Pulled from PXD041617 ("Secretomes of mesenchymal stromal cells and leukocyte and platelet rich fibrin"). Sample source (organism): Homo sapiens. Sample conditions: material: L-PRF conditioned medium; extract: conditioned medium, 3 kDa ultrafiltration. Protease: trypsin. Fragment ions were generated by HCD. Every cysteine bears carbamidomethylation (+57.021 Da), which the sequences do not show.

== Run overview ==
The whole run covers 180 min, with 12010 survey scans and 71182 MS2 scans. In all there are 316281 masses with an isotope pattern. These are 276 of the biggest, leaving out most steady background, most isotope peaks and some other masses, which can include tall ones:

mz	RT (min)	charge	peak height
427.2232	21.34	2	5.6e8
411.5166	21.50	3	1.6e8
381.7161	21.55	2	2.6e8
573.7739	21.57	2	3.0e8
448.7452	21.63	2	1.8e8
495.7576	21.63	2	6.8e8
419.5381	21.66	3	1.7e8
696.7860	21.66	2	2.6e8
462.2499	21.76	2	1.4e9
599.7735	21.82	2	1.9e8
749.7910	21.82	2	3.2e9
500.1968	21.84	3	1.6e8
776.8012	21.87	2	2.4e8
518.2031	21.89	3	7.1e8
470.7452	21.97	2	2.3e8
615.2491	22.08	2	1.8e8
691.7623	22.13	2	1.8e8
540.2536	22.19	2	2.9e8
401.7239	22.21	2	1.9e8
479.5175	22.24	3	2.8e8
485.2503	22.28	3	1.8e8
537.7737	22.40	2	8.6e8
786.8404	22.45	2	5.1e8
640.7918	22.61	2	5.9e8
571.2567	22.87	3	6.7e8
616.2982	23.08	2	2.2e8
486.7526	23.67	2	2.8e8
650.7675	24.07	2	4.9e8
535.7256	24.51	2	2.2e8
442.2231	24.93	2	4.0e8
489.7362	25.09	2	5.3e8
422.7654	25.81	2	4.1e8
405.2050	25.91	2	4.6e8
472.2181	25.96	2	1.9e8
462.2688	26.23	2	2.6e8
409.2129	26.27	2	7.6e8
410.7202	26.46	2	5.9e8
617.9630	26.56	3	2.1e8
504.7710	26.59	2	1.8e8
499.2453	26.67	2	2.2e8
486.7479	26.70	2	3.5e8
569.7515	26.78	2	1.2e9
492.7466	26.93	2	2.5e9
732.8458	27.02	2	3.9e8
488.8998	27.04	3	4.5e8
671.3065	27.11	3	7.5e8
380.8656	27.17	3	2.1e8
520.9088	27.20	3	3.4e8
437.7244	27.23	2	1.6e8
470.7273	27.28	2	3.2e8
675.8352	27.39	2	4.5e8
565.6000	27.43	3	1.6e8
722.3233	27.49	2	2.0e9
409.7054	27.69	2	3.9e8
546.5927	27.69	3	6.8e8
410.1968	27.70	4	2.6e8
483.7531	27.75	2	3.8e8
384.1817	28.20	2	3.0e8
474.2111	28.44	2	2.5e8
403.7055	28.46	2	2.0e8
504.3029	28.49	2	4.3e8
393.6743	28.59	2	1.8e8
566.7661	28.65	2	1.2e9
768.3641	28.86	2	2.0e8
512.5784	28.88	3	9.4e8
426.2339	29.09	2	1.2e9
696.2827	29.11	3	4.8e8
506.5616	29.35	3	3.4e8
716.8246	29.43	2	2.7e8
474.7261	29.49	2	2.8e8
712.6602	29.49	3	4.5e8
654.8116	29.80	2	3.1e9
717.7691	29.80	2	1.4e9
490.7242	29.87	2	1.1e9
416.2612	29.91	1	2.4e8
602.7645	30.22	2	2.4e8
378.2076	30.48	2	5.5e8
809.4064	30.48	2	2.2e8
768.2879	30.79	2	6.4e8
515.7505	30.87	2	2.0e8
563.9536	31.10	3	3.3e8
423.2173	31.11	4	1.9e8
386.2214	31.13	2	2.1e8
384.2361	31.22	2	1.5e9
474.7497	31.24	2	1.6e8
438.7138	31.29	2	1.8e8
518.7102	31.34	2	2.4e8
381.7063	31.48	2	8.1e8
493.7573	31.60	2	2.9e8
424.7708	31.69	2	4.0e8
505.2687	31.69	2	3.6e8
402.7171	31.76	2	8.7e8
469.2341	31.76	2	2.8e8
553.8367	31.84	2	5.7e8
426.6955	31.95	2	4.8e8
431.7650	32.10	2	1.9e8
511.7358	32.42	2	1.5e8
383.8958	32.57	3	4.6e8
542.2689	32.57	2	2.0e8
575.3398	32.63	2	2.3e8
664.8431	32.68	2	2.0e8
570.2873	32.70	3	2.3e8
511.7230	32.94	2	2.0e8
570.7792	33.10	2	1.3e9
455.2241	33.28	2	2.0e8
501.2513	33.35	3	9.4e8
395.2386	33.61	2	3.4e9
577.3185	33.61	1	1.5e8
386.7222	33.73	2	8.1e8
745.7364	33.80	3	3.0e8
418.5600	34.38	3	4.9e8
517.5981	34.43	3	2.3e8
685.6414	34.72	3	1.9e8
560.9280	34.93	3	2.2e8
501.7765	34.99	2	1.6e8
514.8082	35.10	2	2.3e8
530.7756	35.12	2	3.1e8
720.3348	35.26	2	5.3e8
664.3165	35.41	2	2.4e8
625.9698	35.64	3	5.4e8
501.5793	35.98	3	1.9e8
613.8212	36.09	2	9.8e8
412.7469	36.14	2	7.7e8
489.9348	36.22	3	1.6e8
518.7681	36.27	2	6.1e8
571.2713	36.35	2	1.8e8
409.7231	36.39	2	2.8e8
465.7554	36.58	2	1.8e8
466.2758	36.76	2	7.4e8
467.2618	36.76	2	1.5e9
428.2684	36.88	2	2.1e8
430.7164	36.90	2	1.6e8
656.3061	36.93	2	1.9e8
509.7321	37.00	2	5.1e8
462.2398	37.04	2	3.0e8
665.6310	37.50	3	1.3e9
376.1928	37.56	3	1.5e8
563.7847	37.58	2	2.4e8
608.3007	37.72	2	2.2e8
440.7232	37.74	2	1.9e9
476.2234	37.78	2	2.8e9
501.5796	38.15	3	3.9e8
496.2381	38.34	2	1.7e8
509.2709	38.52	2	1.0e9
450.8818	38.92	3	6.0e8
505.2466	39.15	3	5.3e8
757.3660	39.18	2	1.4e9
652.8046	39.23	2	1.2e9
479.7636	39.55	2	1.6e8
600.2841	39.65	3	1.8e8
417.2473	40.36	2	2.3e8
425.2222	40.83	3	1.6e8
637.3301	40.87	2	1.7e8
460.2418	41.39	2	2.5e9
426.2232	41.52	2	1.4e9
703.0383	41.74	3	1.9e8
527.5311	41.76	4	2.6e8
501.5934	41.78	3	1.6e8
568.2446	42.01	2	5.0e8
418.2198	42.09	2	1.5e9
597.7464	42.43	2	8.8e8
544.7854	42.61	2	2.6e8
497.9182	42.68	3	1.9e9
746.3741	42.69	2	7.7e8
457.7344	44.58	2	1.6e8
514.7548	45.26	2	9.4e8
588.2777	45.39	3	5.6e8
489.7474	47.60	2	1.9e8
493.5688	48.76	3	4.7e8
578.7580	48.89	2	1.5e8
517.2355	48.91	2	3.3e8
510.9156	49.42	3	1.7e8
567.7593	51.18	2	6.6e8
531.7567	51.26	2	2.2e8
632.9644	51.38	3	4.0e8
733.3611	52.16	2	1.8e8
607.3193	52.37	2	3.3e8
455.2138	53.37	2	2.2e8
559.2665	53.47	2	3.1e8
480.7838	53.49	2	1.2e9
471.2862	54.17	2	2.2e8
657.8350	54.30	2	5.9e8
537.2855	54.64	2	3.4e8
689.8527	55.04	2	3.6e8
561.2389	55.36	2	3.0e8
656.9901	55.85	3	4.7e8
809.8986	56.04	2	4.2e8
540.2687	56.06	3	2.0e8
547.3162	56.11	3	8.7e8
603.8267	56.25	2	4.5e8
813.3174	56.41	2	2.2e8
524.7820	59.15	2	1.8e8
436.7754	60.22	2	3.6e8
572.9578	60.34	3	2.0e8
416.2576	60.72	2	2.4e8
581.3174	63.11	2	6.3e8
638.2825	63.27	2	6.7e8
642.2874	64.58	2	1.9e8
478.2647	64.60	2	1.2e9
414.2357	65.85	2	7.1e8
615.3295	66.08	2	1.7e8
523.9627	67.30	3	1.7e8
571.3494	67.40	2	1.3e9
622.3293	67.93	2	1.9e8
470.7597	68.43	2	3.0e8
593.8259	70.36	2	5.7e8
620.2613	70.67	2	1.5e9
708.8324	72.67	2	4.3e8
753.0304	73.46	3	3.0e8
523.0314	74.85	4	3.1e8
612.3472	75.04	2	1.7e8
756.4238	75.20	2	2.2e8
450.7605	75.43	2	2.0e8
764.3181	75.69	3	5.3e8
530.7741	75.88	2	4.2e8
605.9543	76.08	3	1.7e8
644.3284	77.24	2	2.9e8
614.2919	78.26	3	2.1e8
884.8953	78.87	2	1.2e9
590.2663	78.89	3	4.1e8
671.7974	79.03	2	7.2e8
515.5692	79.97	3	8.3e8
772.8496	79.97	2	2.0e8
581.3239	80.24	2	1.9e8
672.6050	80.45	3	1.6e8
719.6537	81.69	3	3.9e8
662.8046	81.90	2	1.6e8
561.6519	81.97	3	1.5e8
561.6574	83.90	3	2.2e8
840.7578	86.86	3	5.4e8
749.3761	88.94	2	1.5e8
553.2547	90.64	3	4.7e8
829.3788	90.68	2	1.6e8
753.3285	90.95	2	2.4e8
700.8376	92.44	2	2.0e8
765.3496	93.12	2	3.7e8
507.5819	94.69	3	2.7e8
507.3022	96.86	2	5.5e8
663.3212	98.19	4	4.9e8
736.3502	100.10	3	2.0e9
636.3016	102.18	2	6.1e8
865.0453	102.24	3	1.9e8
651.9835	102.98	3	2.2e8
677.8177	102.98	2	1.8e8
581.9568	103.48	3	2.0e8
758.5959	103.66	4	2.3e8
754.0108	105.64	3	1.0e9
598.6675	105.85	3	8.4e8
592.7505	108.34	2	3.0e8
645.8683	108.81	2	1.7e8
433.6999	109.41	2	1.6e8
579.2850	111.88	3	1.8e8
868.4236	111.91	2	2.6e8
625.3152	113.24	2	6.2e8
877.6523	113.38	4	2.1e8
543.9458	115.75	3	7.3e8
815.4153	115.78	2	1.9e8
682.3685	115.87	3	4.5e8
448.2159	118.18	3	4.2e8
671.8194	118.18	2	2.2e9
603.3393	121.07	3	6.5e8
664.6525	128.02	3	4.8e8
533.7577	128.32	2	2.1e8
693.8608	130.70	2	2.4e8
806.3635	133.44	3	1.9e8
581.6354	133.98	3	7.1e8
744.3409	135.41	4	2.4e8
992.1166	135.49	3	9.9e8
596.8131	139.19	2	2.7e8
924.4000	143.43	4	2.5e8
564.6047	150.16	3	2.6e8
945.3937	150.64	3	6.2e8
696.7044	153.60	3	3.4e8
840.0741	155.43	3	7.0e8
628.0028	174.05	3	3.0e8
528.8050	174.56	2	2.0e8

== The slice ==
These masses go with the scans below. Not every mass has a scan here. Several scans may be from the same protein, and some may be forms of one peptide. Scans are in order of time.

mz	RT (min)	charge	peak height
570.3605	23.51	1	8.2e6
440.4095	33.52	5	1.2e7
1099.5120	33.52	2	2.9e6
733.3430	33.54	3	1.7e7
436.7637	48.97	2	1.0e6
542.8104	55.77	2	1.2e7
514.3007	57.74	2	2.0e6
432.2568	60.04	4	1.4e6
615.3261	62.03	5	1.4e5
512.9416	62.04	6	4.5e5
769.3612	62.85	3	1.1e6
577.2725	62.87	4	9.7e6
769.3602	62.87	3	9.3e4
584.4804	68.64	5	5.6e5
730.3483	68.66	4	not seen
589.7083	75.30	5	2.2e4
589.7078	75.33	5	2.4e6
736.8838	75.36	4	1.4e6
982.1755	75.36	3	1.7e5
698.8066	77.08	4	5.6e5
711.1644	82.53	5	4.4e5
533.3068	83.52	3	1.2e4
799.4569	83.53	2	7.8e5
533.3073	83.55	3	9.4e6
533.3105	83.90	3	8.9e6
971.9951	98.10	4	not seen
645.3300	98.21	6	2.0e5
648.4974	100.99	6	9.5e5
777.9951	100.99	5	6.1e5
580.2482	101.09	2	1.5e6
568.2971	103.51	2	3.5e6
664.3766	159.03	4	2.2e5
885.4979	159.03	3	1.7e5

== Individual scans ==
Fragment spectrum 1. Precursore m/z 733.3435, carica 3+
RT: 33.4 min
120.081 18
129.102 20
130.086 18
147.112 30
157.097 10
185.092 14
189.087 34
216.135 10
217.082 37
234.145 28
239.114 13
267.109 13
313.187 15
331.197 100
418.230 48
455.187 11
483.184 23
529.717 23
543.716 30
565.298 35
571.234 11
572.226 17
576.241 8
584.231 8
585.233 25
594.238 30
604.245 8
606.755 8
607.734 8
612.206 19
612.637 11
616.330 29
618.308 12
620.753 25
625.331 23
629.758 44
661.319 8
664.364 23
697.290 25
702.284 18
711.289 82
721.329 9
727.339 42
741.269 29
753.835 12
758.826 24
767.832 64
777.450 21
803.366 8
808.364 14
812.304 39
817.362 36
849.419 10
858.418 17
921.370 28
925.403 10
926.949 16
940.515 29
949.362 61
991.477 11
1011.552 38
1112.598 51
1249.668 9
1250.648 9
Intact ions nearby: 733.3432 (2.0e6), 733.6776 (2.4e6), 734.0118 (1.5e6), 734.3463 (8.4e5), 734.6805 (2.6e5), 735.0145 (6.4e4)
Rank 1: SEEHEEAHHTAYLVFSPSK - near certain
Source protein: Alpha-2-macroglobulin (A2M, P01023)
Annotated peaks:
147.112: y1
234.145: y2
331.197: y3
418.230: y4
565.298: y5
664.364: y6
777.450: y7
940.515: y8
1011.552: y9
1112.598: y10
1249.668: y11
625.331: y11^2+
858.418: y15^2+
926.949: y16^2+
618.308: y16^3+
991.477: y17^2+
661.319: y17^3+
217.082: b2
483.184: b4
741.269: b6
812.304: b7
949.362: b8
543.716: b9^2+
594.238: b10^2+
629.758: b11^2+
711.289: b12^2+
767.832: b13^2+
817.362: b14^2+
129.102: y1-H2O
130.086: y1-NH3
216.135: y2-H2O
313.187: y3-H2O
157.097: y3-H2O^2+
616.330: y11-H2O^2+
849.419: y15-H2O^2+
585.233: b10-H2O^2+
620.753: b11-H2O^2+
702.284: b12-H2O^2+
758.826: b13-H2O^2+
808.364: b14-H2O^2+
925.403: b16-H2O^2+
189.087: a2
455.187: a4
921.370: a8
727.339: p-H2O^3+
185.092: internal SP
239.114: internal HT
267.109: internal EH
120.081: F immonium

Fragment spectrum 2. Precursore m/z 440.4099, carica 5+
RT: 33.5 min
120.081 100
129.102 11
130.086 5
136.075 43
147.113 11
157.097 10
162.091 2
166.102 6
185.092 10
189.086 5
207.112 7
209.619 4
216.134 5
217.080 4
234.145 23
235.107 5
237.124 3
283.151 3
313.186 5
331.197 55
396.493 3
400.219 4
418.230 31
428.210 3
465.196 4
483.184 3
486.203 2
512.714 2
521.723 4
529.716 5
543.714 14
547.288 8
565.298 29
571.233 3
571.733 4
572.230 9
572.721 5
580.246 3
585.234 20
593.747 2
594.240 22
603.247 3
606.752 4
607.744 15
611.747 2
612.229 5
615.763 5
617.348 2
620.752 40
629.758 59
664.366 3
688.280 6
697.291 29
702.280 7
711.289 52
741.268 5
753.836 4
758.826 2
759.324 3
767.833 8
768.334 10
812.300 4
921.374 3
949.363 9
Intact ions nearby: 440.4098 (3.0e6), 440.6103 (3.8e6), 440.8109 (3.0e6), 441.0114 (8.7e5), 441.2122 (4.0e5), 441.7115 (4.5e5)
The same neutral mass as scan 1, in a different charge state and at about the same time. Recurring here: that scan's b12^2+, b13^2+, y1, y2, y3, y4, y5 and y6.
Rank 1: SEEHEEAHHTAYLVFSPSK - near certain
Source protein: Alpha-2-macroglobulin (A2M, P01023)
Annotated peaks:
147.113: y1
234.145: y2
331.197: y3
166.102: y3^2+
418.230: y4
209.619: y4^2+
565.298: y5
283.151: y5^2+
664.366: y6
217.080: b2
483.184: b4
612.229: b5
741.268: b6
812.300: b7
949.363: b8
543.714: b9^2+
594.240: b10^2+
396.493: b10^3+
629.758: b11^2+
711.289: b12^2+
767.833: b13^2+
129.102: y1-H2O
130.086: y1-NH3
216.134: y2-H2O
313.186: y3-H2O
157.097: y3-H2O^2+
400.219: y4-H2O
547.288: y5-H2O
585.234: b10-H2O^2+
620.752: b11-H2O^2+
702.280: b12-H2O^2+
758.826: b13-H2O^2+
189.086: a2
921.374: a8
185.092: internal SP
207.112: internal AY-CO
235.107: internal AY
120.081: F immonium
136.075: Y immonium
759.324: b13-H2O^2+ M+1
768.334: b13^2+ M+1

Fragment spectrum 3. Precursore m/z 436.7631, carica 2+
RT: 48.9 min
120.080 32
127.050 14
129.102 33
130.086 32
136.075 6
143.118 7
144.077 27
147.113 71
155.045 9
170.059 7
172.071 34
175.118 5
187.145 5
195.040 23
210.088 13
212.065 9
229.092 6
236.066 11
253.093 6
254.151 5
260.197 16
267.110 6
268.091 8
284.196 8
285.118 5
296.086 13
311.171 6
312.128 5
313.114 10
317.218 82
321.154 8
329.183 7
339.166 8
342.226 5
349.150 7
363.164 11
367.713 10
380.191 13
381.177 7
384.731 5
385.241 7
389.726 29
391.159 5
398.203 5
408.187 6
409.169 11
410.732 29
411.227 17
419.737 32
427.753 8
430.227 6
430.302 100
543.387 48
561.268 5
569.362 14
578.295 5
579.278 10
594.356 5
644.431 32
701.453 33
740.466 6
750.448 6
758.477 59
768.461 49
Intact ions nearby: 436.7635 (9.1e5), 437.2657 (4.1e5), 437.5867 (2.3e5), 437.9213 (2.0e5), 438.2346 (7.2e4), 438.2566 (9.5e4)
Rank 1: NGGTLLGLK - near certain
Source protein: Alpha-2-macroglobulin (A2M, P01023)
Annotated peaks:
147.113: y1
260.197: y2
317.218: y3
430.302: y4
543.387: y5
644.431: y6
701.453: y7
758.477: y8
172.071: b2
229.092: b3
129.102: y1-H2O
130.086: y1-NH3
342.226: y7-H2O^2+
740.466: y8-H2O
155.045: b2-NH3
212.065: b3-NH3
312.128: b4-H2O
313.114: b4-NH3
144.077: a2
427.753: p-H2O^2+
284.196: internal LLG
329.183: internal GGTL
385.241: internal GTLL

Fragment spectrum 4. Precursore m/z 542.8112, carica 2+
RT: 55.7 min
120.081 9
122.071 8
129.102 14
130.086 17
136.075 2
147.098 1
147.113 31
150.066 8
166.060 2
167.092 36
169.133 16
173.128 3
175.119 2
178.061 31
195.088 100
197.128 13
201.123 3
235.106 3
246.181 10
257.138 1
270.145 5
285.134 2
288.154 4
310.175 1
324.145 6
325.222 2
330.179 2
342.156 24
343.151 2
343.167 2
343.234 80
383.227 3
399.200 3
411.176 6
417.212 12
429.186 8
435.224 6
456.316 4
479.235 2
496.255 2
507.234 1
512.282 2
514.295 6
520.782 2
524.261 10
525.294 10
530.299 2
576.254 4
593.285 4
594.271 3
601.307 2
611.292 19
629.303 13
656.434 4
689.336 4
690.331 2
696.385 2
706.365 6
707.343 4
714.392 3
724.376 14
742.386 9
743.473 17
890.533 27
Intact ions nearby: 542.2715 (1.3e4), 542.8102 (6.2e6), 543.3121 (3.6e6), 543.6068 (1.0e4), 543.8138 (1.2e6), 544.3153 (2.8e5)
Rank 1: GHFSISIPVK - near certain
Source protein: Alpha-2-macroglobulin (A2M, P01023)
Annotated peaks:
147.113: y1
246.181: y2
343.234: y3
456.316: y4
656.434: y6
743.473: y7
890.533: y8
514.295: y9^2+
195.088: b2
342.156: b3
429.186: b4
629.303: b6
742.386: b7
129.102: y1-H2O
130.086: y1-NH3
325.222: y3-H2O
324.145: b3-H2O
411.176: b4-H2O
524.261: b5-H2O
611.292: b6-H2O
724.376: b7-H2O
167.092: a2
601.307: a6
714.392: a7
169.133: internal PV-CO
173.128: internal SI-CO
197.128: internal PV
201.123: internal SI
235.106: internal FS
257.138: internal HF-CO
270.145: internal SIS-H2O
285.134: internal HF
288.154: internal SIS
435.224: internal FSIS
120.081: F immonium

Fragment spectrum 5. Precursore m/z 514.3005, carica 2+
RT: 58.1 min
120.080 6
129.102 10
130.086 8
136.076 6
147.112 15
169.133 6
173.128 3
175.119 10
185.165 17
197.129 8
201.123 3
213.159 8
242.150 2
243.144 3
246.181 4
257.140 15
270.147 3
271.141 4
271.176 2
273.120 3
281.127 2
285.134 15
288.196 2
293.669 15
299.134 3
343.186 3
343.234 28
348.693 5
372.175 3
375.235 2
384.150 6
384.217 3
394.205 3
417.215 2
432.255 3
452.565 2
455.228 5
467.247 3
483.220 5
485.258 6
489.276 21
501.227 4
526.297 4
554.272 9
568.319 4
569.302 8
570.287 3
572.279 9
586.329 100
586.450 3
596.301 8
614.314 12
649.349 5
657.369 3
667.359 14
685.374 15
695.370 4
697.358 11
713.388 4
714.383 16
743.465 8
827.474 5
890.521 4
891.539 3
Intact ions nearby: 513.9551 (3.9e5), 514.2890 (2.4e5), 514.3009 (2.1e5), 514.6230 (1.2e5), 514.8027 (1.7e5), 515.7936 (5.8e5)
Relative to scan 4, this peptide measures about 57.02 Da lighter. The peaks in common include that scan's y1, y2, y3, y7 and y8. Shifted by that mass: scan 4's b3 to 285.134 (b2 here), b6 to 572.279 (b5 here), b7 to 685.374 (b6 here).
Rank 1: HFSISIPVK - near certain
Source protein: Alpha-2-macroglobulin (A2M, P01023)
Annotated peaks:
147.112: y1
246.181: y2
343.234: y3
743.465: y7
890.521: y8
285.134: b2
572.279: b5
685.374: b6
343.186: b6^2+
129.102: y1-H2O
130.086: y1-NH3
554.272: b5-H2O
667.359: b6-H2O
257.140: a2
657.369: a6
120.080: F immonium

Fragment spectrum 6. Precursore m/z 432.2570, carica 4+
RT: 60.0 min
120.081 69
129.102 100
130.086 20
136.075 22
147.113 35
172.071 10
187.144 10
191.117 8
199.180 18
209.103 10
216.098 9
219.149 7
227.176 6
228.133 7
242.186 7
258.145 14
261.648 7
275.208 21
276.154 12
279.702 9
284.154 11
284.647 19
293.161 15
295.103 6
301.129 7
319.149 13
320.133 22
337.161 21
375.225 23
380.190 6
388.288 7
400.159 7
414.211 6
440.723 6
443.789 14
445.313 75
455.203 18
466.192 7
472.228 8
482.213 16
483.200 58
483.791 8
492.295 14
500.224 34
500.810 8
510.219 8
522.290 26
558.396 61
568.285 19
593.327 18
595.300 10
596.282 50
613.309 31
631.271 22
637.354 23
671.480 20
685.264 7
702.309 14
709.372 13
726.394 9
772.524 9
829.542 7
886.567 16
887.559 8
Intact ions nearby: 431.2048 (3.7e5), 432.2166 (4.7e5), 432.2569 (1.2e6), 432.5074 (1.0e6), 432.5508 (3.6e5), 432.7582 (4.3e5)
Rank 1: QAHYILNGGTLLGLKK - near certain
Source protein: Alpha-2-macroglobulin (A2M, P01023)
Annotated peaks:
147.113: y1
275.208: y2
388.288: y3
445.313: y4
558.396: y5
279.702: y5^2+
671.480: y6
772.524: y7
829.542: y8
886.567: y9
443.789: y9^2+
500.810: y10^2+
337.161: b3
500.224: b4
613.309: b5
726.394: b6
129.102: y1-H2O
130.086: y1-NH3
492.295: y10-NH3^2+
319.149: b3-H2O
320.133: b3-NH3
482.213: b4-H2O
483.200: b4-NH3
595.300: b5-H2O
596.282: b5-NH3
709.372: b6-NH3
440.723: b8-NH3^2+
472.228: a4
172.071: internal NG
199.180: internal IL-CO
209.103: internal AH
216.098: internal GGT
227.176: internal IL
228.133: internal LN
242.186: internal LK
301.129: internal HY
414.211: internal HYI
136.075: Y immonium

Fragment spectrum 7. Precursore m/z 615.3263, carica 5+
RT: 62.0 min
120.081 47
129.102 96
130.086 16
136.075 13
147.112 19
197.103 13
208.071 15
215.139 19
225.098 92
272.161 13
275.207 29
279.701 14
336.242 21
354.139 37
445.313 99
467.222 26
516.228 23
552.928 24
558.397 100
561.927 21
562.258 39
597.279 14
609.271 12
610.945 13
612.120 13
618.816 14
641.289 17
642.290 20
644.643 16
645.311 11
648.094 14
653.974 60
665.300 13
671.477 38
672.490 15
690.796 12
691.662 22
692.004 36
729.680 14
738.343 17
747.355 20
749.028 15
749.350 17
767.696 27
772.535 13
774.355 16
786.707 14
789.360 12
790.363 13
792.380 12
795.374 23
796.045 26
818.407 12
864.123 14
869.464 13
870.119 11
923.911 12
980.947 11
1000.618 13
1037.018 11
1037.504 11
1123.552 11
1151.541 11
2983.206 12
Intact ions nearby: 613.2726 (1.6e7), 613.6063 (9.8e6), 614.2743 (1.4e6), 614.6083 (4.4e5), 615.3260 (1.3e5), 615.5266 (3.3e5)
Relative to scan 6, this peptide measures about 1346.60 Da heavier. Recurring here: that scan's y1, y2, y4, y5, y5^2+, y6 and y7.
Rank 1: SHELPCGHTQTVQAHYILNGGTLLGLKK - near certain
Source protein: Alpha-2-macroglobulin (A2M, P01023)
Annotated peaks:
147.112: y1
275.207: y2
445.313: y4
558.397: y5
279.701: y5^2+
671.477: y6
336.242: y6^2+
772.535: y7
1000.618: y10
869.464: y24^3+
225.098: b2
354.139: b3
467.222: b4
738.343: b13^2+
561.927: b15^3+
923.911: b16^2+
653.974: b17^3+
1037.018: b18^2+
691.662: b18^3+
729.680: b19^3+
767.696: b21^3+
129.102: y1-H2O
130.086: y1-NH3
665.300: b12-H2O^2+
197.103: a2
215.139: internal TL
272.161: internal GTL
136.075: Y immonium
562.258: b15^3+ M+1

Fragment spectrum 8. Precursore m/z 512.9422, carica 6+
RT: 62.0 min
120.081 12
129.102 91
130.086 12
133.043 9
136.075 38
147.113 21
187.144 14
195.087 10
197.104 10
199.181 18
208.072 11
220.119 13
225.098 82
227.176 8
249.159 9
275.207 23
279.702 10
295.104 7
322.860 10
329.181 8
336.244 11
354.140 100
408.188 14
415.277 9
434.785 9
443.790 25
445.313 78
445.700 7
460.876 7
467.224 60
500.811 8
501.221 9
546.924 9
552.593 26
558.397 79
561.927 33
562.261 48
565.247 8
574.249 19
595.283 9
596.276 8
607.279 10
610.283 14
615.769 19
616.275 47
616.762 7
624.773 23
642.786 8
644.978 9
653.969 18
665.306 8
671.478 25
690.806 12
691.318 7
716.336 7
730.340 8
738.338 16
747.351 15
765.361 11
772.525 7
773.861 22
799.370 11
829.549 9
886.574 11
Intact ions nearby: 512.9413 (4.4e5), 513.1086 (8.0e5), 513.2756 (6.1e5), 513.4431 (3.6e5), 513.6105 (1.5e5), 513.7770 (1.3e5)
The same neutral mass as scan 7, in a different charge state and at about the same time. Shared peaks include scan 7's y1, y2, y4, y5, y5^2+, y6, y6^2+ and y7.
Rank 1: SHELPCGHTQTVQAHYILNGGTLLGLKK - near certain
Source protein: Alpha-2-macroglobulin (A2M, P01023)
Annotated peaks:
147.113: y1
275.207: y2
445.313: y4
558.397: y5
279.702: y5^2+
671.478: y6
336.244: y6^2+
772.525: y7
829.549: y8
415.277: y8^2+
886.574: y9
443.790: y9^2+
500.811: y10^2+
225.098: b2
354.140: b3
467.224: b4
574.249: b10^2+
624.773: b11^2+
738.338: b13^2+
773.861: b14^2+
561.927: b15^3+
616.275: b16^3+
653.969: b17^3+
129.102: y1-H2O
130.086: y1-NH3
434.785: y9-H2O^2+
501.221: b9-H2O^2+
565.247: b10-H2O^2+
615.769: b11-H2O^2+
665.306: b12-H2O^2+
197.104: a2
195.087: internal GH
199.181: internal IL-CO
227.176: internal IL
329.181: internal QTV
133.043: C(cam) immonium
136.075: Y immonium
562.261: b15^3+ M+1

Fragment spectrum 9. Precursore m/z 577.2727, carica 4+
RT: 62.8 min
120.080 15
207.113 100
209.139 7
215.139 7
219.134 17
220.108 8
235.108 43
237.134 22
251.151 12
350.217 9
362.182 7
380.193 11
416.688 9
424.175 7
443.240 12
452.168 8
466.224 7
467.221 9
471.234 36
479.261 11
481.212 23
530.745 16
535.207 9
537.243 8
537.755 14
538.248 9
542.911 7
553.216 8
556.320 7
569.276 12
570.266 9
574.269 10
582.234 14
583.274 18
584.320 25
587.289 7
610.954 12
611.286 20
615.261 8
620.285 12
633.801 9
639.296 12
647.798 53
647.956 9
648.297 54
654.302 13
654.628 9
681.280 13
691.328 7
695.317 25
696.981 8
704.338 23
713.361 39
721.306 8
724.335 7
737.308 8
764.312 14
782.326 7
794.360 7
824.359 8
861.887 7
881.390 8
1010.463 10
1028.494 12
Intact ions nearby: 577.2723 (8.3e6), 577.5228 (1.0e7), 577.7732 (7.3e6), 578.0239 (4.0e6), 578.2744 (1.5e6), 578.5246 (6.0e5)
Rank 1: SFVHLEPMSHELPCGHTQTV - near certain
Source protein: Alpha-2-macroglobulin (A2M, P01023)
Annotated peaks:
219.134: y2
861.887: y15^2+
691.328: y18^3+
235.108: b2
471.234: b4
584.320: b5
713.361: b6
1028.494: b9
583.274: b10^2+
647.798: b11^2+
704.338: b12^2+
620.285: b16^3+
881.390: y8-H2O
1010.463: b9-H2O
574.269: b10-H2O^2+
207.113: a2
443.240: a4
556.320: a5
209.139: internal VH-CO
237.134: internal VH
251.151: internal HL
350.217: internal VHL
362.182: internal HLE-H2O
380.193: internal HLE
452.168: internal PCGH
467.221: internal SHEL
479.261: internal VHLE
553.216: internal PCGHT
582.234: internal PMSHE
681.280: internal PCGHTQ
695.317: internal PMSHEL
120.080: F immonium
648.297: b11^2+ M+1

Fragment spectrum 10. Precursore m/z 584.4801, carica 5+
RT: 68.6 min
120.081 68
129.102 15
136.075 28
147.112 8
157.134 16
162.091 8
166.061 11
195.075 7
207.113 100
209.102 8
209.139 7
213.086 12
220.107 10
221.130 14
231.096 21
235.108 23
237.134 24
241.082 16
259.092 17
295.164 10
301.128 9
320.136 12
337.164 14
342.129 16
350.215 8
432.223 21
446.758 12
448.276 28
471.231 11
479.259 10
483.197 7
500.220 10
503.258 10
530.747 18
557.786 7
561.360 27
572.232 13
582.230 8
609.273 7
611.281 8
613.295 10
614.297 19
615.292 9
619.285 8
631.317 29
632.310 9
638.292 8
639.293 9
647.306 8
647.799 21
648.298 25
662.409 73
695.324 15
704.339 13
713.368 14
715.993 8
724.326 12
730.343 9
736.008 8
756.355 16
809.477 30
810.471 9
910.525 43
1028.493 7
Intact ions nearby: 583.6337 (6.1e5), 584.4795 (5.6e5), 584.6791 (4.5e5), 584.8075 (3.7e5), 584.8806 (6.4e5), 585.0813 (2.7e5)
Against scan 9, the neutral mass is about 612.30 Da heavier. Recurring here: that scan's b2, b4, b6, b9, b11^2+ and b12^2+.
Rank 1: SFVHLEPMSHELPCGHTQTVQAHYI - very likely
Source protein: Alpha-2-macroglobulin (A2M, P01023)
Annotated peaks:
295.164: y2
432.223: y3
503.258: y4
631.317: y5
756.355: y13^2+
736.008: y19^3+
235.108: b2
471.231: b4
713.368: b6
1028.493: b9
647.799: b11^2+
704.339: b12^2+
730.343: b19^3+
614.297: y5-NH3
695.324: b12-H2O^2+
207.113: a2
337.164: internal QAH
350.215: internal VHL
479.259: internal VHLE
500.220: internal ELPC
582.230: internal PMSHE
120.081: F immonium
136.075: Y immonium
648.298: b11^2+ M+1

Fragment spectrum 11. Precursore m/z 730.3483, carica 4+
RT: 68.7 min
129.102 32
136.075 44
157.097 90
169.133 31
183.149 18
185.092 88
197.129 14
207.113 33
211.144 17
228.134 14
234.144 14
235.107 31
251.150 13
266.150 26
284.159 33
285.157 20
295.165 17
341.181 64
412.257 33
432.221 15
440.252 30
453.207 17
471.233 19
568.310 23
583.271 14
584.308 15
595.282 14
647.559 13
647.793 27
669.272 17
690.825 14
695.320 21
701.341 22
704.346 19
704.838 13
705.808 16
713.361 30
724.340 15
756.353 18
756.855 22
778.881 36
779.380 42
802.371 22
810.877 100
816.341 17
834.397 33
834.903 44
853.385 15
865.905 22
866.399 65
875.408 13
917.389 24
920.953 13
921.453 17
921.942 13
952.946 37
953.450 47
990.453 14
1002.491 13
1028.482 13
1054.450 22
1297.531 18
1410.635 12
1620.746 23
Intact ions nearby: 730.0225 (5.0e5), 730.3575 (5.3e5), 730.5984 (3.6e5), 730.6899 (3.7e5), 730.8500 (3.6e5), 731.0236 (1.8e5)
Same neutral mass as scan 10, in a different charge state and at about the same time. The peaks in common include scan 10's b4, b6, b9, b11^2+, b12^2+, y2, y3 and y13^2+.
Rank 1: SFVHLEPMSHELPCGHTQTVQAHYI - very likely
Source protein: Alpha-2-macroglobulin (A2M, P01023)
Annotated peaks:
295.165: y2
432.221: y3
756.353: y13^2+
235.107: b2
471.233: b4
584.308: b5
713.361: b6
1028.482: b9
583.271: b10^2+
647.793: b11^2+
704.346: b12^2+
875.408: b23^3+
207.113: a2
136.075: Y immonium
756.855: y13^2+ M+1

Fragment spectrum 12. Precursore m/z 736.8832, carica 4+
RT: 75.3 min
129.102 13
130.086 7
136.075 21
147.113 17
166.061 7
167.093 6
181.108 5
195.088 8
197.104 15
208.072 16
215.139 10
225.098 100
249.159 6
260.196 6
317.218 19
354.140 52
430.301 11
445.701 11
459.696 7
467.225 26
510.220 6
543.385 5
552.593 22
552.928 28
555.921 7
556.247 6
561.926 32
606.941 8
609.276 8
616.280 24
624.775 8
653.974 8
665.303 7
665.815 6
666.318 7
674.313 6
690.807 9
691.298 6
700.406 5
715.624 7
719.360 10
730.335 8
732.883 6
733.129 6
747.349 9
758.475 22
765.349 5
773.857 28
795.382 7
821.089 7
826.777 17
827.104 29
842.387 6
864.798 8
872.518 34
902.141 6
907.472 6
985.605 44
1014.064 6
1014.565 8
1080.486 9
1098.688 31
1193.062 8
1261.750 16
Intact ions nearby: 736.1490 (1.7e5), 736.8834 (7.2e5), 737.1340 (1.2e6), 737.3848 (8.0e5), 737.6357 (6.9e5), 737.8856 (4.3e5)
Compared with scan 7, the neutral mass is about 128.09 Da lighter. Shared peaks include scan 7's b2, b3, b4, b15^3+, b17^3+ and y1. Shifted by that mass, divided by the ion's charge: scan 7's b13^2+ to 674.313 (b12^2+ here), y4 to 317.218 (y3 here), y5 to 430.301 (y4 here), y6 to 543.385 (y5 here), y10 to 872.518 (y9 here).
Rank 1: SHELPCGHTQTVQAHYILNGGTLLGLK - near certain
Source protein: Alpha-2-macroglobulin (A2M, P01023)
Annotated peaks:
147.113: y1
260.196: y2
317.218: y3
430.301: y4
543.385: y5
758.475: y8
872.518: y9
985.605: y10
1098.688: y11
1261.750: y12
1014.064: y19^2+
826.777: y23^3+
907.472: y25^3+
225.098: b2
354.140: b3
467.225: b4
459.696: b8^2+
510.220: b9^2+
624.775: b11^2+
674.313: b12^2+
773.857: b14^2+
842.387: b15^2+
561.926: b15^3+
616.280: b16^3+
653.974: b17^3+
129.102: y1-H2O
130.086: y1-NH3
665.303: b12-H2O^2+
765.349: b14-NH3^2+
1193.062: b22-NH3^2+
197.104: a2
167.093: internal GH-CO
195.088: internal GH
215.139: internal TL
136.075: Y immonium
827.104: y23^3+ M+1
1014.565: y19^2+ M+1

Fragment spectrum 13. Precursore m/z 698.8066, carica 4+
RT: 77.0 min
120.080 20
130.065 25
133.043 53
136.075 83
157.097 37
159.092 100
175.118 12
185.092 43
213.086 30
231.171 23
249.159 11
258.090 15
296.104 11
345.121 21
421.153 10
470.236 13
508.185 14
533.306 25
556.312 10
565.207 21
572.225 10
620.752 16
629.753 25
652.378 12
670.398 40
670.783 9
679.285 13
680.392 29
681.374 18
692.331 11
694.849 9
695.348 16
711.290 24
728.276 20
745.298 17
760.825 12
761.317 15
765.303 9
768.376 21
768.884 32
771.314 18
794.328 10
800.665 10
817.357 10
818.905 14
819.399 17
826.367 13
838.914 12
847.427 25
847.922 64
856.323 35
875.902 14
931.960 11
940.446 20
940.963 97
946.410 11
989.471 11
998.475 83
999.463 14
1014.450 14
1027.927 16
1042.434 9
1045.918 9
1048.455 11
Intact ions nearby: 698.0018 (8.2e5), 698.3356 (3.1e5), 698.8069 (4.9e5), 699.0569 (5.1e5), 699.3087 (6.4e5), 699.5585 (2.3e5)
Rank 1: SPCYGYQWVSEEHEEAHHTAYLV - very likely
Source protein: Alpha-2-macroglobulin (A2M, P01023)
Annotated peaks:
231.171: y2
826.367: y14^2+
875.902: y15^2+
185.092: b2
345.121: b3
508.185: b4
565.207: b5
728.276: b6
856.323: b7
817.357: y14-H2O^2+
157.097: a2
421.153: internal PCY
133.043: C(cam) immonium
136.075: Y immonium
159.092: W immonium

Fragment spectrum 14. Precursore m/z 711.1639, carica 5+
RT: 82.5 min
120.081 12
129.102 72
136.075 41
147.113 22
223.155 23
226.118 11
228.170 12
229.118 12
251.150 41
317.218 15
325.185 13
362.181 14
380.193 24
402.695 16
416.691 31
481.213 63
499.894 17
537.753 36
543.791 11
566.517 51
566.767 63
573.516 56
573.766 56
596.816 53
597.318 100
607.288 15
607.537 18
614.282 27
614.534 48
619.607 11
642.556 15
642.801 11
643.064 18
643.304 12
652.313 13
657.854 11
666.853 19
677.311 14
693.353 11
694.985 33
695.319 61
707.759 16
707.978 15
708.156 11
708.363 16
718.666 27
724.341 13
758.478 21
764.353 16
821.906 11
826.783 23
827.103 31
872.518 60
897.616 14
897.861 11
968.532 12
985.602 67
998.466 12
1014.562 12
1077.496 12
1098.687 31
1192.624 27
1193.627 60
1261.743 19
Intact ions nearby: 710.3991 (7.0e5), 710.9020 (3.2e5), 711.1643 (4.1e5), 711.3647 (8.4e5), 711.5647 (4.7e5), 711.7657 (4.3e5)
Against scan 12, the neutral mass is about 607.28 Da heavier. Recurring here: that scan's y1, y3, y8, y9, y10, y11 and y12. Moved by the same mass, divided by the ion's charge: scan 12's b14^2+ to 1077.496 (b19^2+ here), b15^3+ to 764.353 (b20^3+ here).
Rank 1: HLEPMSHELPCGHTQTVQAHYILNGGTLLGLK - near certain
Source protein: Alpha-2-macroglobulin (A2M, P01023)
Annotated peaks:
147.113: y1
317.218: y3
758.478: y8
872.518: y9
985.602: y10
1098.687: y11
1261.743: y12
251.150: b2
380.193: b3
695.319: b6
416.691: b7^2+
481.213: b8^2+
537.753: b9^2+
694.985: b18^3+
1077.496: b19^2+
718.666: b19^3+
764.353: b20^3+
129.102: y1-H2O
362.181: b3-H2O
677.311: b6-H2O
223.155: a2
707.759: p-NH3^5+
136.075: Y immonium

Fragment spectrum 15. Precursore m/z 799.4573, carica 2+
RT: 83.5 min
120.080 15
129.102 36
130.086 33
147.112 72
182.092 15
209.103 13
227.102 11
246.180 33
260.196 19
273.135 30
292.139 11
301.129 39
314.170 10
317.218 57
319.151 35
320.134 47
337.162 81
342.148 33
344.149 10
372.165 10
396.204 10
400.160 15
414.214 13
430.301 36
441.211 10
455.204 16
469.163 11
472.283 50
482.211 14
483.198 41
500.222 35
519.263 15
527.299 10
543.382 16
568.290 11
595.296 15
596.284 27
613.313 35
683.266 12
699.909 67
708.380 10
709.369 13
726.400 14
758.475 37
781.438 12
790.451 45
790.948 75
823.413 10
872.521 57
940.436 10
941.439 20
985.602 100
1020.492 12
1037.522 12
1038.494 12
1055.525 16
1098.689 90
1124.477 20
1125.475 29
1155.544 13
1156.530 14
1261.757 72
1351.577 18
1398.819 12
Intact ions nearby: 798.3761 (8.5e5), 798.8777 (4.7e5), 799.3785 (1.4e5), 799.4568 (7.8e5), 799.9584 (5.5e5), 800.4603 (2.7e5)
Relative to scan 6, the neutral mass is about 128.10 Da lighter. The peaks in common include that scan's b3, b4, b5, b6 and y1. Moved by the same mass: scan 6's y3 to 260.196 (y2 here), y4 to 317.218 (y3 here), y5 to 430.301 (y4 here), y6 to 543.382 (y5 here), y9 to 758.475 (y8 here).
Rank 1: QAHYILNGGTLLGLK - near certain
Source protein: Alpha-2-macroglobulin (A2M, P01023)
Annotated peaks:
147.112: y1
260.196: y2
317.218: y3
430.301: y4
543.382: y5
758.475: y8
872.521: y9
985.602: y10
1098.689: y11
1261.757: y12
1398.819: y13
699.909: y13^2+
337.162: b3
500.222: b4
613.313: b5
726.400: b6
1055.525: b10
129.102: y1-H2O
130.086: y1-NH3
182.092: b2-H2O
319.151: b3-H2O
320.134: b3-NH3
482.211: b4-H2O
483.198: b4-NH3
595.296: b5-H2O
596.284: b5-NH3
708.380: b6-H2O
709.369: b6-NH3
823.413: b7-NH3
1037.522: b10-H2O
1038.494: b10-NH3
519.263: b10-H2O^2+
790.451: p-H2O^2+
790.948: p-NH3^2+
209.103: internal AH
273.135: internal HY-CO
301.129: internal HY
372.165: internal AHY
414.214: internal HYI
527.299: internal HYIL

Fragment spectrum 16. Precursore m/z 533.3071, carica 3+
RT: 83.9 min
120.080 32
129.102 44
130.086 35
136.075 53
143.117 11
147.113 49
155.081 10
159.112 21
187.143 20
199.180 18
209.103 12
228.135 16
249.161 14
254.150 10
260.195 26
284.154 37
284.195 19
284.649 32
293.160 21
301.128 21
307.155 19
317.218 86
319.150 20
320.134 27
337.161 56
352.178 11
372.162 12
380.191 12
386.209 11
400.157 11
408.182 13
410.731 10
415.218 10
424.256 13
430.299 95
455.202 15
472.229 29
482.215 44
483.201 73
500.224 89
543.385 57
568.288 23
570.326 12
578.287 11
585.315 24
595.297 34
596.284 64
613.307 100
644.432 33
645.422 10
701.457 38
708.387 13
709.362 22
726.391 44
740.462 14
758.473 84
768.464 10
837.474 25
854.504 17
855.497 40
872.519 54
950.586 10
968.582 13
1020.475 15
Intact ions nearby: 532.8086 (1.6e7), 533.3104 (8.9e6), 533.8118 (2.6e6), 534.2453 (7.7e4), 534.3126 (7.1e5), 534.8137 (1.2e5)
Same neutral mass as scan 15, at another charge and at about the same time. Shared peaks include scan 15's b6, y1, y2, y3, y4, y5, y8 and y9.
Rank 1: QAHYILNGGTLLGLK - near certain
Source protein: Alpha-2-macroglobulin (A2M, P01023)
Annotated peaks:
147.113: y1
260.195: y2
317.218: y3
159.112: y3^2+
430.299: y4
543.385: y5
644.432: y6
701.457: y7
758.473: y8
872.519: y9
337.161: b3
500.224: b4
613.307: b5
307.155: b5^2+
726.391: b6
129.102: y1-H2O
130.086: y1-NH3
740.462: y8-H2O
854.504: y9-H2O
855.497: y9-NH3
968.582: y10-NH3
319.150: b3-H2O
320.134: b3-NH3
482.215: b4-H2O
483.201: b4-NH3
595.297: b5-H2O
596.284: b5-NH3
708.387: b6-H2O
709.362: b6-NH3
472.229: a4
585.315: a5
209.103: internal AH
228.135: internal LN
284.195: internal LLG
301.128: internal HY
372.162: internal AHY
136.075: Y immonium

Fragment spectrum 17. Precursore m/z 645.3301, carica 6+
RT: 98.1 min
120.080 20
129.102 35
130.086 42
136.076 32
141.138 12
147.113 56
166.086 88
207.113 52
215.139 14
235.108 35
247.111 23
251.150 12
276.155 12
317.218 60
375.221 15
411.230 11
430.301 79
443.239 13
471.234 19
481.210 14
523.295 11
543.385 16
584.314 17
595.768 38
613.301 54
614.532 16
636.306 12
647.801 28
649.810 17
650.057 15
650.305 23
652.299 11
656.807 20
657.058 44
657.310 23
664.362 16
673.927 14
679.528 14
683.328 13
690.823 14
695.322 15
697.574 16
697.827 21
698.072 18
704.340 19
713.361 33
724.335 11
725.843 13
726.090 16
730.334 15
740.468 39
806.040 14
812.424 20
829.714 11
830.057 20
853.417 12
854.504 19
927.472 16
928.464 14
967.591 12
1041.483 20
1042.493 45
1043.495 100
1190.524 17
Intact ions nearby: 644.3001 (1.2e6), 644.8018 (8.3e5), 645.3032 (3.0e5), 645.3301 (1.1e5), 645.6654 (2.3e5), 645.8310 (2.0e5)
Rank 1: SFVHLEPMSHELPCGHTQTVQAHYILNGGT(-18.01)LLGLK - toss-up
Source protein: Alpha-2-macroglobulin (A2M, P01023), if the peptide is right
Annotated peaks:
147.113: y1
317.218: y3
430.301: y4
543.385: y5
740.468: y8
854.504: y9
967.591: y10
235.108: b2
471.234: b4
584.314: b5
713.361: b6
647.801: b11^2+
704.340: b12^2+
730.334: b19^3+
806.040: b21^3+
829.714: b22^3+
129.102: y1-H2O
130.086: y1-NH3
207.113: a2
443.239: a4
695.322: internal PMSHEL
120.080: F immonium
136.076: Y immonium

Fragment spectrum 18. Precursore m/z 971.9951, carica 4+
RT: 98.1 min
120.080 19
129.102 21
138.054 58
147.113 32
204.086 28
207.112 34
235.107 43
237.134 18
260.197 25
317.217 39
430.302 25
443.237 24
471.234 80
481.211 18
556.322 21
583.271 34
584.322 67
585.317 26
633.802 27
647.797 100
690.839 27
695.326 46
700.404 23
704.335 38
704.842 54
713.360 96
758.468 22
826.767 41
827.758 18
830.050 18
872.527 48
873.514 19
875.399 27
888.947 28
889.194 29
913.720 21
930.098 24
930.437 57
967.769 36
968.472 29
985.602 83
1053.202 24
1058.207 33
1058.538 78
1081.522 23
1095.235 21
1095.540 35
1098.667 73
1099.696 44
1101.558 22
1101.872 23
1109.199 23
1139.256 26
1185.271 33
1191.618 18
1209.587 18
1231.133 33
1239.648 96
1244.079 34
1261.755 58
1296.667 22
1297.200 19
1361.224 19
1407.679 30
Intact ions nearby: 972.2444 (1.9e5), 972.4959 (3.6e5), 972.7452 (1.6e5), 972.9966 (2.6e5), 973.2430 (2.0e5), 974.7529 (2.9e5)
Compared with scan 14, the neutral mass is about 333.17 Da heavier. Recurring here: scan 14's y1, y3, y8, y9, y10 and y12. Shifted by that mass, divided by the ion's charge: scan 14's b2 to 584.322 (b5 here), b3 to 713.360 (b6 here), b7^2+ to 583.271 (b10^2+ here), b8^2+ to 647.797 (b11^2+ here), b9^2+ to 704.335 (b12^2+ here).
Rank 1: SFVHLEPMSHELPCGHTQTVQAHYILNGGTLLGLK - near certain
Source protein: Alpha-2-macroglobulin (A2M, P01023)
Annotated peaks:
147.113: y1
260.197: y2
317.217: y3
430.302: y4
758.468: y8
872.527: y9
985.602: y10
1261.755: y12
1239.648: y23^2+
826.767: y23^3+
1058.207: y29^3+
235.107: b2
471.234: b4
584.322: b5
713.360: b6
583.271: b10^2+
647.797: b11^2+
1407.679: b12
704.335: b12^2+
1244.079: b22^2+
875.399: b23^3+
129.102: y1-H2O
1231.133: y23-NH3^2+
695.326: b12-H2O^2+
207.112: a2
443.237: a4
556.322: a5
237.134: internal VH
120.080: F immonium
704.842: b12^2+ M+1
1058.538: y29^3+ M+1

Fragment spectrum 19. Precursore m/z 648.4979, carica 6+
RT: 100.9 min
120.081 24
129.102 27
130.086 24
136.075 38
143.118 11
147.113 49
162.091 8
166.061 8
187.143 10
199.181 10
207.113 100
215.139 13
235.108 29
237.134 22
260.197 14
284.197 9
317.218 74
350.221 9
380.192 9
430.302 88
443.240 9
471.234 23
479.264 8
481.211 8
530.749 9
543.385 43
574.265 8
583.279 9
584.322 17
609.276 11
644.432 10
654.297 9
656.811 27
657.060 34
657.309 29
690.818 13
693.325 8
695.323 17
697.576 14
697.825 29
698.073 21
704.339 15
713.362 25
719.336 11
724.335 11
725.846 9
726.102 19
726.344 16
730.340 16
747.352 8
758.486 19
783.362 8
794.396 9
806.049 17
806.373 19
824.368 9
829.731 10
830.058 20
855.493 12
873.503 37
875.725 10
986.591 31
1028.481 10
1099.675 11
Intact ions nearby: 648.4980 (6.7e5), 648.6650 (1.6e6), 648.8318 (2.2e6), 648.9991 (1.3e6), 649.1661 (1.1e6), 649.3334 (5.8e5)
Compared with scan 18, this peptide measures about 0.99 Da heavier. The peaks in common include that scan's b6, b10^2+, b12^2+, y1, y2, y3, y4 and y8. Shifted by that mass: scan 18's y9 to 873.503, y10 to 986.591.
Rank 1: SFVHLEPMSHELPCGHTQTVQAHYILN(+0.98)GGTLLGLK - near certain
Source protein: Alpha-2-macroglobulin (A2M, P01023)
Annotated peaks:
147.113: y1
260.197: y2
317.218: y3
430.302: y4
543.385: y5
644.432: y6
758.486: y8
873.503: y9
986.591: y10
1099.675: y11
235.108: b2
471.234: b4
584.322: b5
713.362: b6
1028.481: b9
583.279: b10^2+
704.339: b12^2+
730.340: b19^3+
806.049: b21^3+
829.731: b22^3+
129.102: y1-H2O
130.086: y1-NH3
855.493: y9-H2O
574.265: b10-H2O^2+
207.113: a2
443.240: a4
187.143: internal TL-CO
215.139: internal TL
237.134: internal VH
284.197: internal LLG
350.221: internal VHL
380.192: internal HLE
479.264: internal VHLE
695.323: internal PMSHEL
120.081: F immonium
136.075: Y immonium

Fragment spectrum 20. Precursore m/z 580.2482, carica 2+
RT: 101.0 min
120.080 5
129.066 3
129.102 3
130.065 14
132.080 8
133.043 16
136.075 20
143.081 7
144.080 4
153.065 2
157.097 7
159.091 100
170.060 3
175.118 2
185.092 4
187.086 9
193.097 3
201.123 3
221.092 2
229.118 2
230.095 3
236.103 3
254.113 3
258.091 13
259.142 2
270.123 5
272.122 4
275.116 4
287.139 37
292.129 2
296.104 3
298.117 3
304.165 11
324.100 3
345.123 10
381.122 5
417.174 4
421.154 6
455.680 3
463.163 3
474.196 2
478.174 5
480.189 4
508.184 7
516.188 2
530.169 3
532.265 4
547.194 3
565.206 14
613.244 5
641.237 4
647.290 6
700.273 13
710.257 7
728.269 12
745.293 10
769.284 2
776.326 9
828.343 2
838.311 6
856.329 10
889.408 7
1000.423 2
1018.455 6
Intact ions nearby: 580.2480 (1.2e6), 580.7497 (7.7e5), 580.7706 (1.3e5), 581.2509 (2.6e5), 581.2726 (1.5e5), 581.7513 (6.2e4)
Compared with scan 13, the neutral mass is about 1632.72 Da lighter. The peaks in common include that scan's b2, b3, b4, b5, b6 and b7.
Rank 1: SPCYGYQWV - near certain
Source protein: Alpha-2-macroglobulin (A2M, P01023)
Annotated peaks:
304.165: y2
185.092: b2
345.123: b3
508.184: b4
565.206: b5
728.269: b6
856.329: b7
547.194: b5-H2O
710.257: b6-H2O
838.311: b7-H2O
157.097: a2
480.189: a4
700.273: a6
193.097: internal YG-CO
221.092: internal YG
230.095: internal PC-CO
258.091: internal PC
292.129: internal YQ
296.104: internal CY-CO
324.100: internal CY
381.122: internal CYG
421.154: internal PCY
478.174: internal PCYG
641.237: internal PCYGY
133.043: C(cam) immonium
136.075: Y immonium
159.091: W immonium

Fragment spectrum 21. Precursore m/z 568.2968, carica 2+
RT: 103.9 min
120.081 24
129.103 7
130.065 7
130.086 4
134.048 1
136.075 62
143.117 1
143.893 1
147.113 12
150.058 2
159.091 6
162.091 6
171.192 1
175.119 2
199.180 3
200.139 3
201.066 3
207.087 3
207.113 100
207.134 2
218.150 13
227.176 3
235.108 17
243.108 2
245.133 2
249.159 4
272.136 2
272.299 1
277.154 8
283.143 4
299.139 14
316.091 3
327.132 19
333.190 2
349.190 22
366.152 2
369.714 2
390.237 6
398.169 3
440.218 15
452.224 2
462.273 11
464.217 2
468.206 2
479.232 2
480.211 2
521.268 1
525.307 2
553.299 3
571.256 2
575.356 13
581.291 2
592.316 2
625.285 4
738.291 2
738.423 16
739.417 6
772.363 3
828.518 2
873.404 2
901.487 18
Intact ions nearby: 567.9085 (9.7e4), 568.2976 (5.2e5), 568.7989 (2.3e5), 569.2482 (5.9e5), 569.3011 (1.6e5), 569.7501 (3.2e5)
Rank 1: SFYYLIMAK - near certain
Source protein: Alpha-2-macroglobulin (A2M, P01023)
Annotated peaks:
147.113: y1
218.150: y2
349.190: y3
462.273: y4
575.356: y5
738.423: y6
369.714: y6^2+
901.487: y7
235.108: b2
398.169: b3
129.103: y1-H2O
130.086: y1-NH3
200.139: y2-H2O
207.113: a2
199.180: internal LI-CO
227.176: internal LI
245.133: internal IM
249.159: internal YL-CO
277.154: internal YL
299.139: internal YY-CO
327.132: internal YY
390.237: internal YLI
440.218: internal YYL
553.299: internal YYLI
120.081: F immonium
136.075: Y immonium

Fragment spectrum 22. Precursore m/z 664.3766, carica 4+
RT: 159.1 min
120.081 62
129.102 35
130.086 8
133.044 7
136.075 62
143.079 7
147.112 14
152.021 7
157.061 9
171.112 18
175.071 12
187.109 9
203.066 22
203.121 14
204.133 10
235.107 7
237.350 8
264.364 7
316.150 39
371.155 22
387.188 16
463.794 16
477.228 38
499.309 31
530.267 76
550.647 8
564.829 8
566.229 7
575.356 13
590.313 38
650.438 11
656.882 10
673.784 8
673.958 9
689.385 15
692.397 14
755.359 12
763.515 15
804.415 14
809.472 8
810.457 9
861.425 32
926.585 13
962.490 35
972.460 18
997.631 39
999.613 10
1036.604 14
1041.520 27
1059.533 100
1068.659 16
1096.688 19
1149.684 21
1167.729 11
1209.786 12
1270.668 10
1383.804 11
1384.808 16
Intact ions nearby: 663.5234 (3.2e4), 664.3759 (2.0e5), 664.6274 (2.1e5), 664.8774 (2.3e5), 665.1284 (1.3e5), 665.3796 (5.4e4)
Rank 1: SDIAPVARLLIYAVLPTGDVIGDSAK - near certain
Source protein: Alpha-2-macroglobulin (A2M, P01023)
Annotated peaks:
147.112: y1
477.228: y5
590.313: y6
689.385: y7
804.415: y8
861.425: y9
962.490: y10
1059.533: y11
530.267: y11^2+
203.066: b2
316.150: b3
387.188: b4
810.457: b8
1036.604: b10
1149.684: b11
575.356: b11^2+
656.882: b12^2+
1383.804: b13
692.397: b13^2+
129.102: y1-H2O
130.086: y1-NH3
1041.520: y11-H2O
175.071: a2
171.112: internal VA
235.107: internal YA
371.155: internal PTGD
650.438: internal PVARLL
136.075: Y immonium
1384.808: b13 M+1

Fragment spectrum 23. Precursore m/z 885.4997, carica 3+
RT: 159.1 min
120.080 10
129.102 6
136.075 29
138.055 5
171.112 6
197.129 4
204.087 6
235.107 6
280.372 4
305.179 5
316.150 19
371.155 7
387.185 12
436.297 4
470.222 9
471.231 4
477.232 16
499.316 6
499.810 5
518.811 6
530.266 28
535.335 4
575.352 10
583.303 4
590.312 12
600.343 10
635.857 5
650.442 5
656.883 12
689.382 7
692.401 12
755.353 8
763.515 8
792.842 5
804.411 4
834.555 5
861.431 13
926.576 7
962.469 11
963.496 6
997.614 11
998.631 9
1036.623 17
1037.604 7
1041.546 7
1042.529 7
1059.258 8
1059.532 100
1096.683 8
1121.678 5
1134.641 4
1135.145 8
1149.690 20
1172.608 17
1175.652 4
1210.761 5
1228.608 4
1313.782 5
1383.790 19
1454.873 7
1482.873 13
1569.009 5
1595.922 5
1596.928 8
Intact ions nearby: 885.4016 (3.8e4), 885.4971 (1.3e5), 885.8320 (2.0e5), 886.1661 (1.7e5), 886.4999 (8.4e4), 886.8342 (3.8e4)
Same neutral mass as scan 22, at another charge and at about the same time. Recurring here: that scan's y5, y6, y7, y8, y9, y10, y11 and y11^2+.
Rank 1: SDIAPVARLLIYAVLPTGDVIGDSAK - near certain
Source protein: Alpha-2-macroglobulin (A2M, P01023)
Annotated peaks:
305.179: y3
477.232: y5
590.312: y6
689.382: y7
804.411: y8
861.431: y9
962.469: y10
1059.532: y11
530.266: y11^2+
1172.608: y12
1134.641: y22^2+
316.150: b3
387.185: b4
583.303: b6
1036.623: b10
518.811: b10^2+
1149.690: b11
575.352: b11^2+
656.883: b12^2+
1383.790: b13
692.401: b13^2+
1482.873: b14
1595.922: b15
1175.652: b23^2+
129.102: y1-H2O
1454.873: a14
171.112: internal VA
197.129: internal PV
235.107: internal YA
371.155: internal PTGD
470.222: internal PTGDV
136.075: Y immonium
1135.145: y22^2+ M+1
1596.928: b15 M+1

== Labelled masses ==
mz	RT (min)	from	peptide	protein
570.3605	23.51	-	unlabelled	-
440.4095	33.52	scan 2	SEEHEEAHHTAYLVFSPSK	A2M
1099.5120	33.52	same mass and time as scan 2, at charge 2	SEEHEEAHHTAYLVFSPSK	A2M
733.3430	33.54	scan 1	SEEHEEAHHTAYLVFSPSK	A2M
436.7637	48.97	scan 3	NGGTLLGLK	A2M
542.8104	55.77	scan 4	GHFSISIPVK	A2M
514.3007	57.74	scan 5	HFSISIPVK	A2M
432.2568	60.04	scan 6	QAHYILNGGTLLGLKK	A2M
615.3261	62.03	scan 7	SHELPCGHTQTVQAHYILNGGTLLGLKK	A2M
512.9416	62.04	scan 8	SHELPCGHTQTVQAHYILNGGTLLGLKK	A2M
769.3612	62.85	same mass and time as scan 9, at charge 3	SFVHLEPMSHELPCGHTQTV	A2M
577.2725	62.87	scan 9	SFVHLEPMSHELPCGHTQTV	A2M
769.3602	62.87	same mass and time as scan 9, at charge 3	SFVHLEPMSHELPCGHTQTV	A2M
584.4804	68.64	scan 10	SFVHLEPMSHELPCGHTQTVQAHYI	A2M
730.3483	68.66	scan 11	SFVHLEPMSHELPCGHTQTVQAHYI	A2M
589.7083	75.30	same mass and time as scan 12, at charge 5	SHELPCGHTQTVQAHYILNGGTLLGLK	A2M
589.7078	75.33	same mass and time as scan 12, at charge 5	SHELPCGHTQTVQAHYILNGGTLLGLK	A2M
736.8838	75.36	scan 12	SHELPCGHTQTVQAHYILNGGTLLGLK	A2M
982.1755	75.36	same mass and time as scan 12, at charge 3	SHELPCGHTQTVQAHYILNGGTLLGLK	A2M
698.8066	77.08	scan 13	SPCYGYQWVSEEHEEAHHTAYLV	A2M
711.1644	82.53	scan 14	HLEPMSHELPCGHTQTVQAHYILNGGTLLGLK	A2M
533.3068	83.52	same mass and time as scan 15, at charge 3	QAHYILNGGTLLGLK	A2M
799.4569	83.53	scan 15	QAHYILNGGTLLGLK	A2M
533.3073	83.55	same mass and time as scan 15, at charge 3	QAHYILNGGTLLGLK	A2M
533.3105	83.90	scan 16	QAHYILNGGTLLGLK	A2M
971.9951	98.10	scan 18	SFVHLEPMSHELPCGHTQTVQAHYILNGGTLLGLK	A2M
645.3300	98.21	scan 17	SFVHLEPMSHELPCGHTQTVQAHYILNGGT(-18.01)LLGLK (only a guess)	A2M, if the peptide is right
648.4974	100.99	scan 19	SFVHLEPMSHELPCGHTQTVQAHYILN(+0.98)GGTLLGLK	A2M
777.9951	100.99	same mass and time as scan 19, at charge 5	SFVHLEPMSHELPCGHTQTVQAHYILN(+0.98)GGTLLGLK	A2M
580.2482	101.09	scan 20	SPCYGYQWV	A2M
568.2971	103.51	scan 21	SFYYLIMAK	A2M
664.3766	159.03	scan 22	SDIAPVARLLIYAVLPTGDVIGDSAK	A2M
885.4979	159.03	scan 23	SDIAPVARLLIYAVLPTGDVIGDSAK	A2M

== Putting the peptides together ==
- Scans 1, 2, 3, 4, 5, 6, 7, 8, 9, 10, 11, 12, 13, 14, 15, 16, 18, 19, 20, 21, 22 and 23: 16 peptides of Alpha-2-macroglobulin (A2M, P01023). These scans cover residues 429-492, 494-502 and 522-557 of its 1474 residues. Scan 17 may belong here too.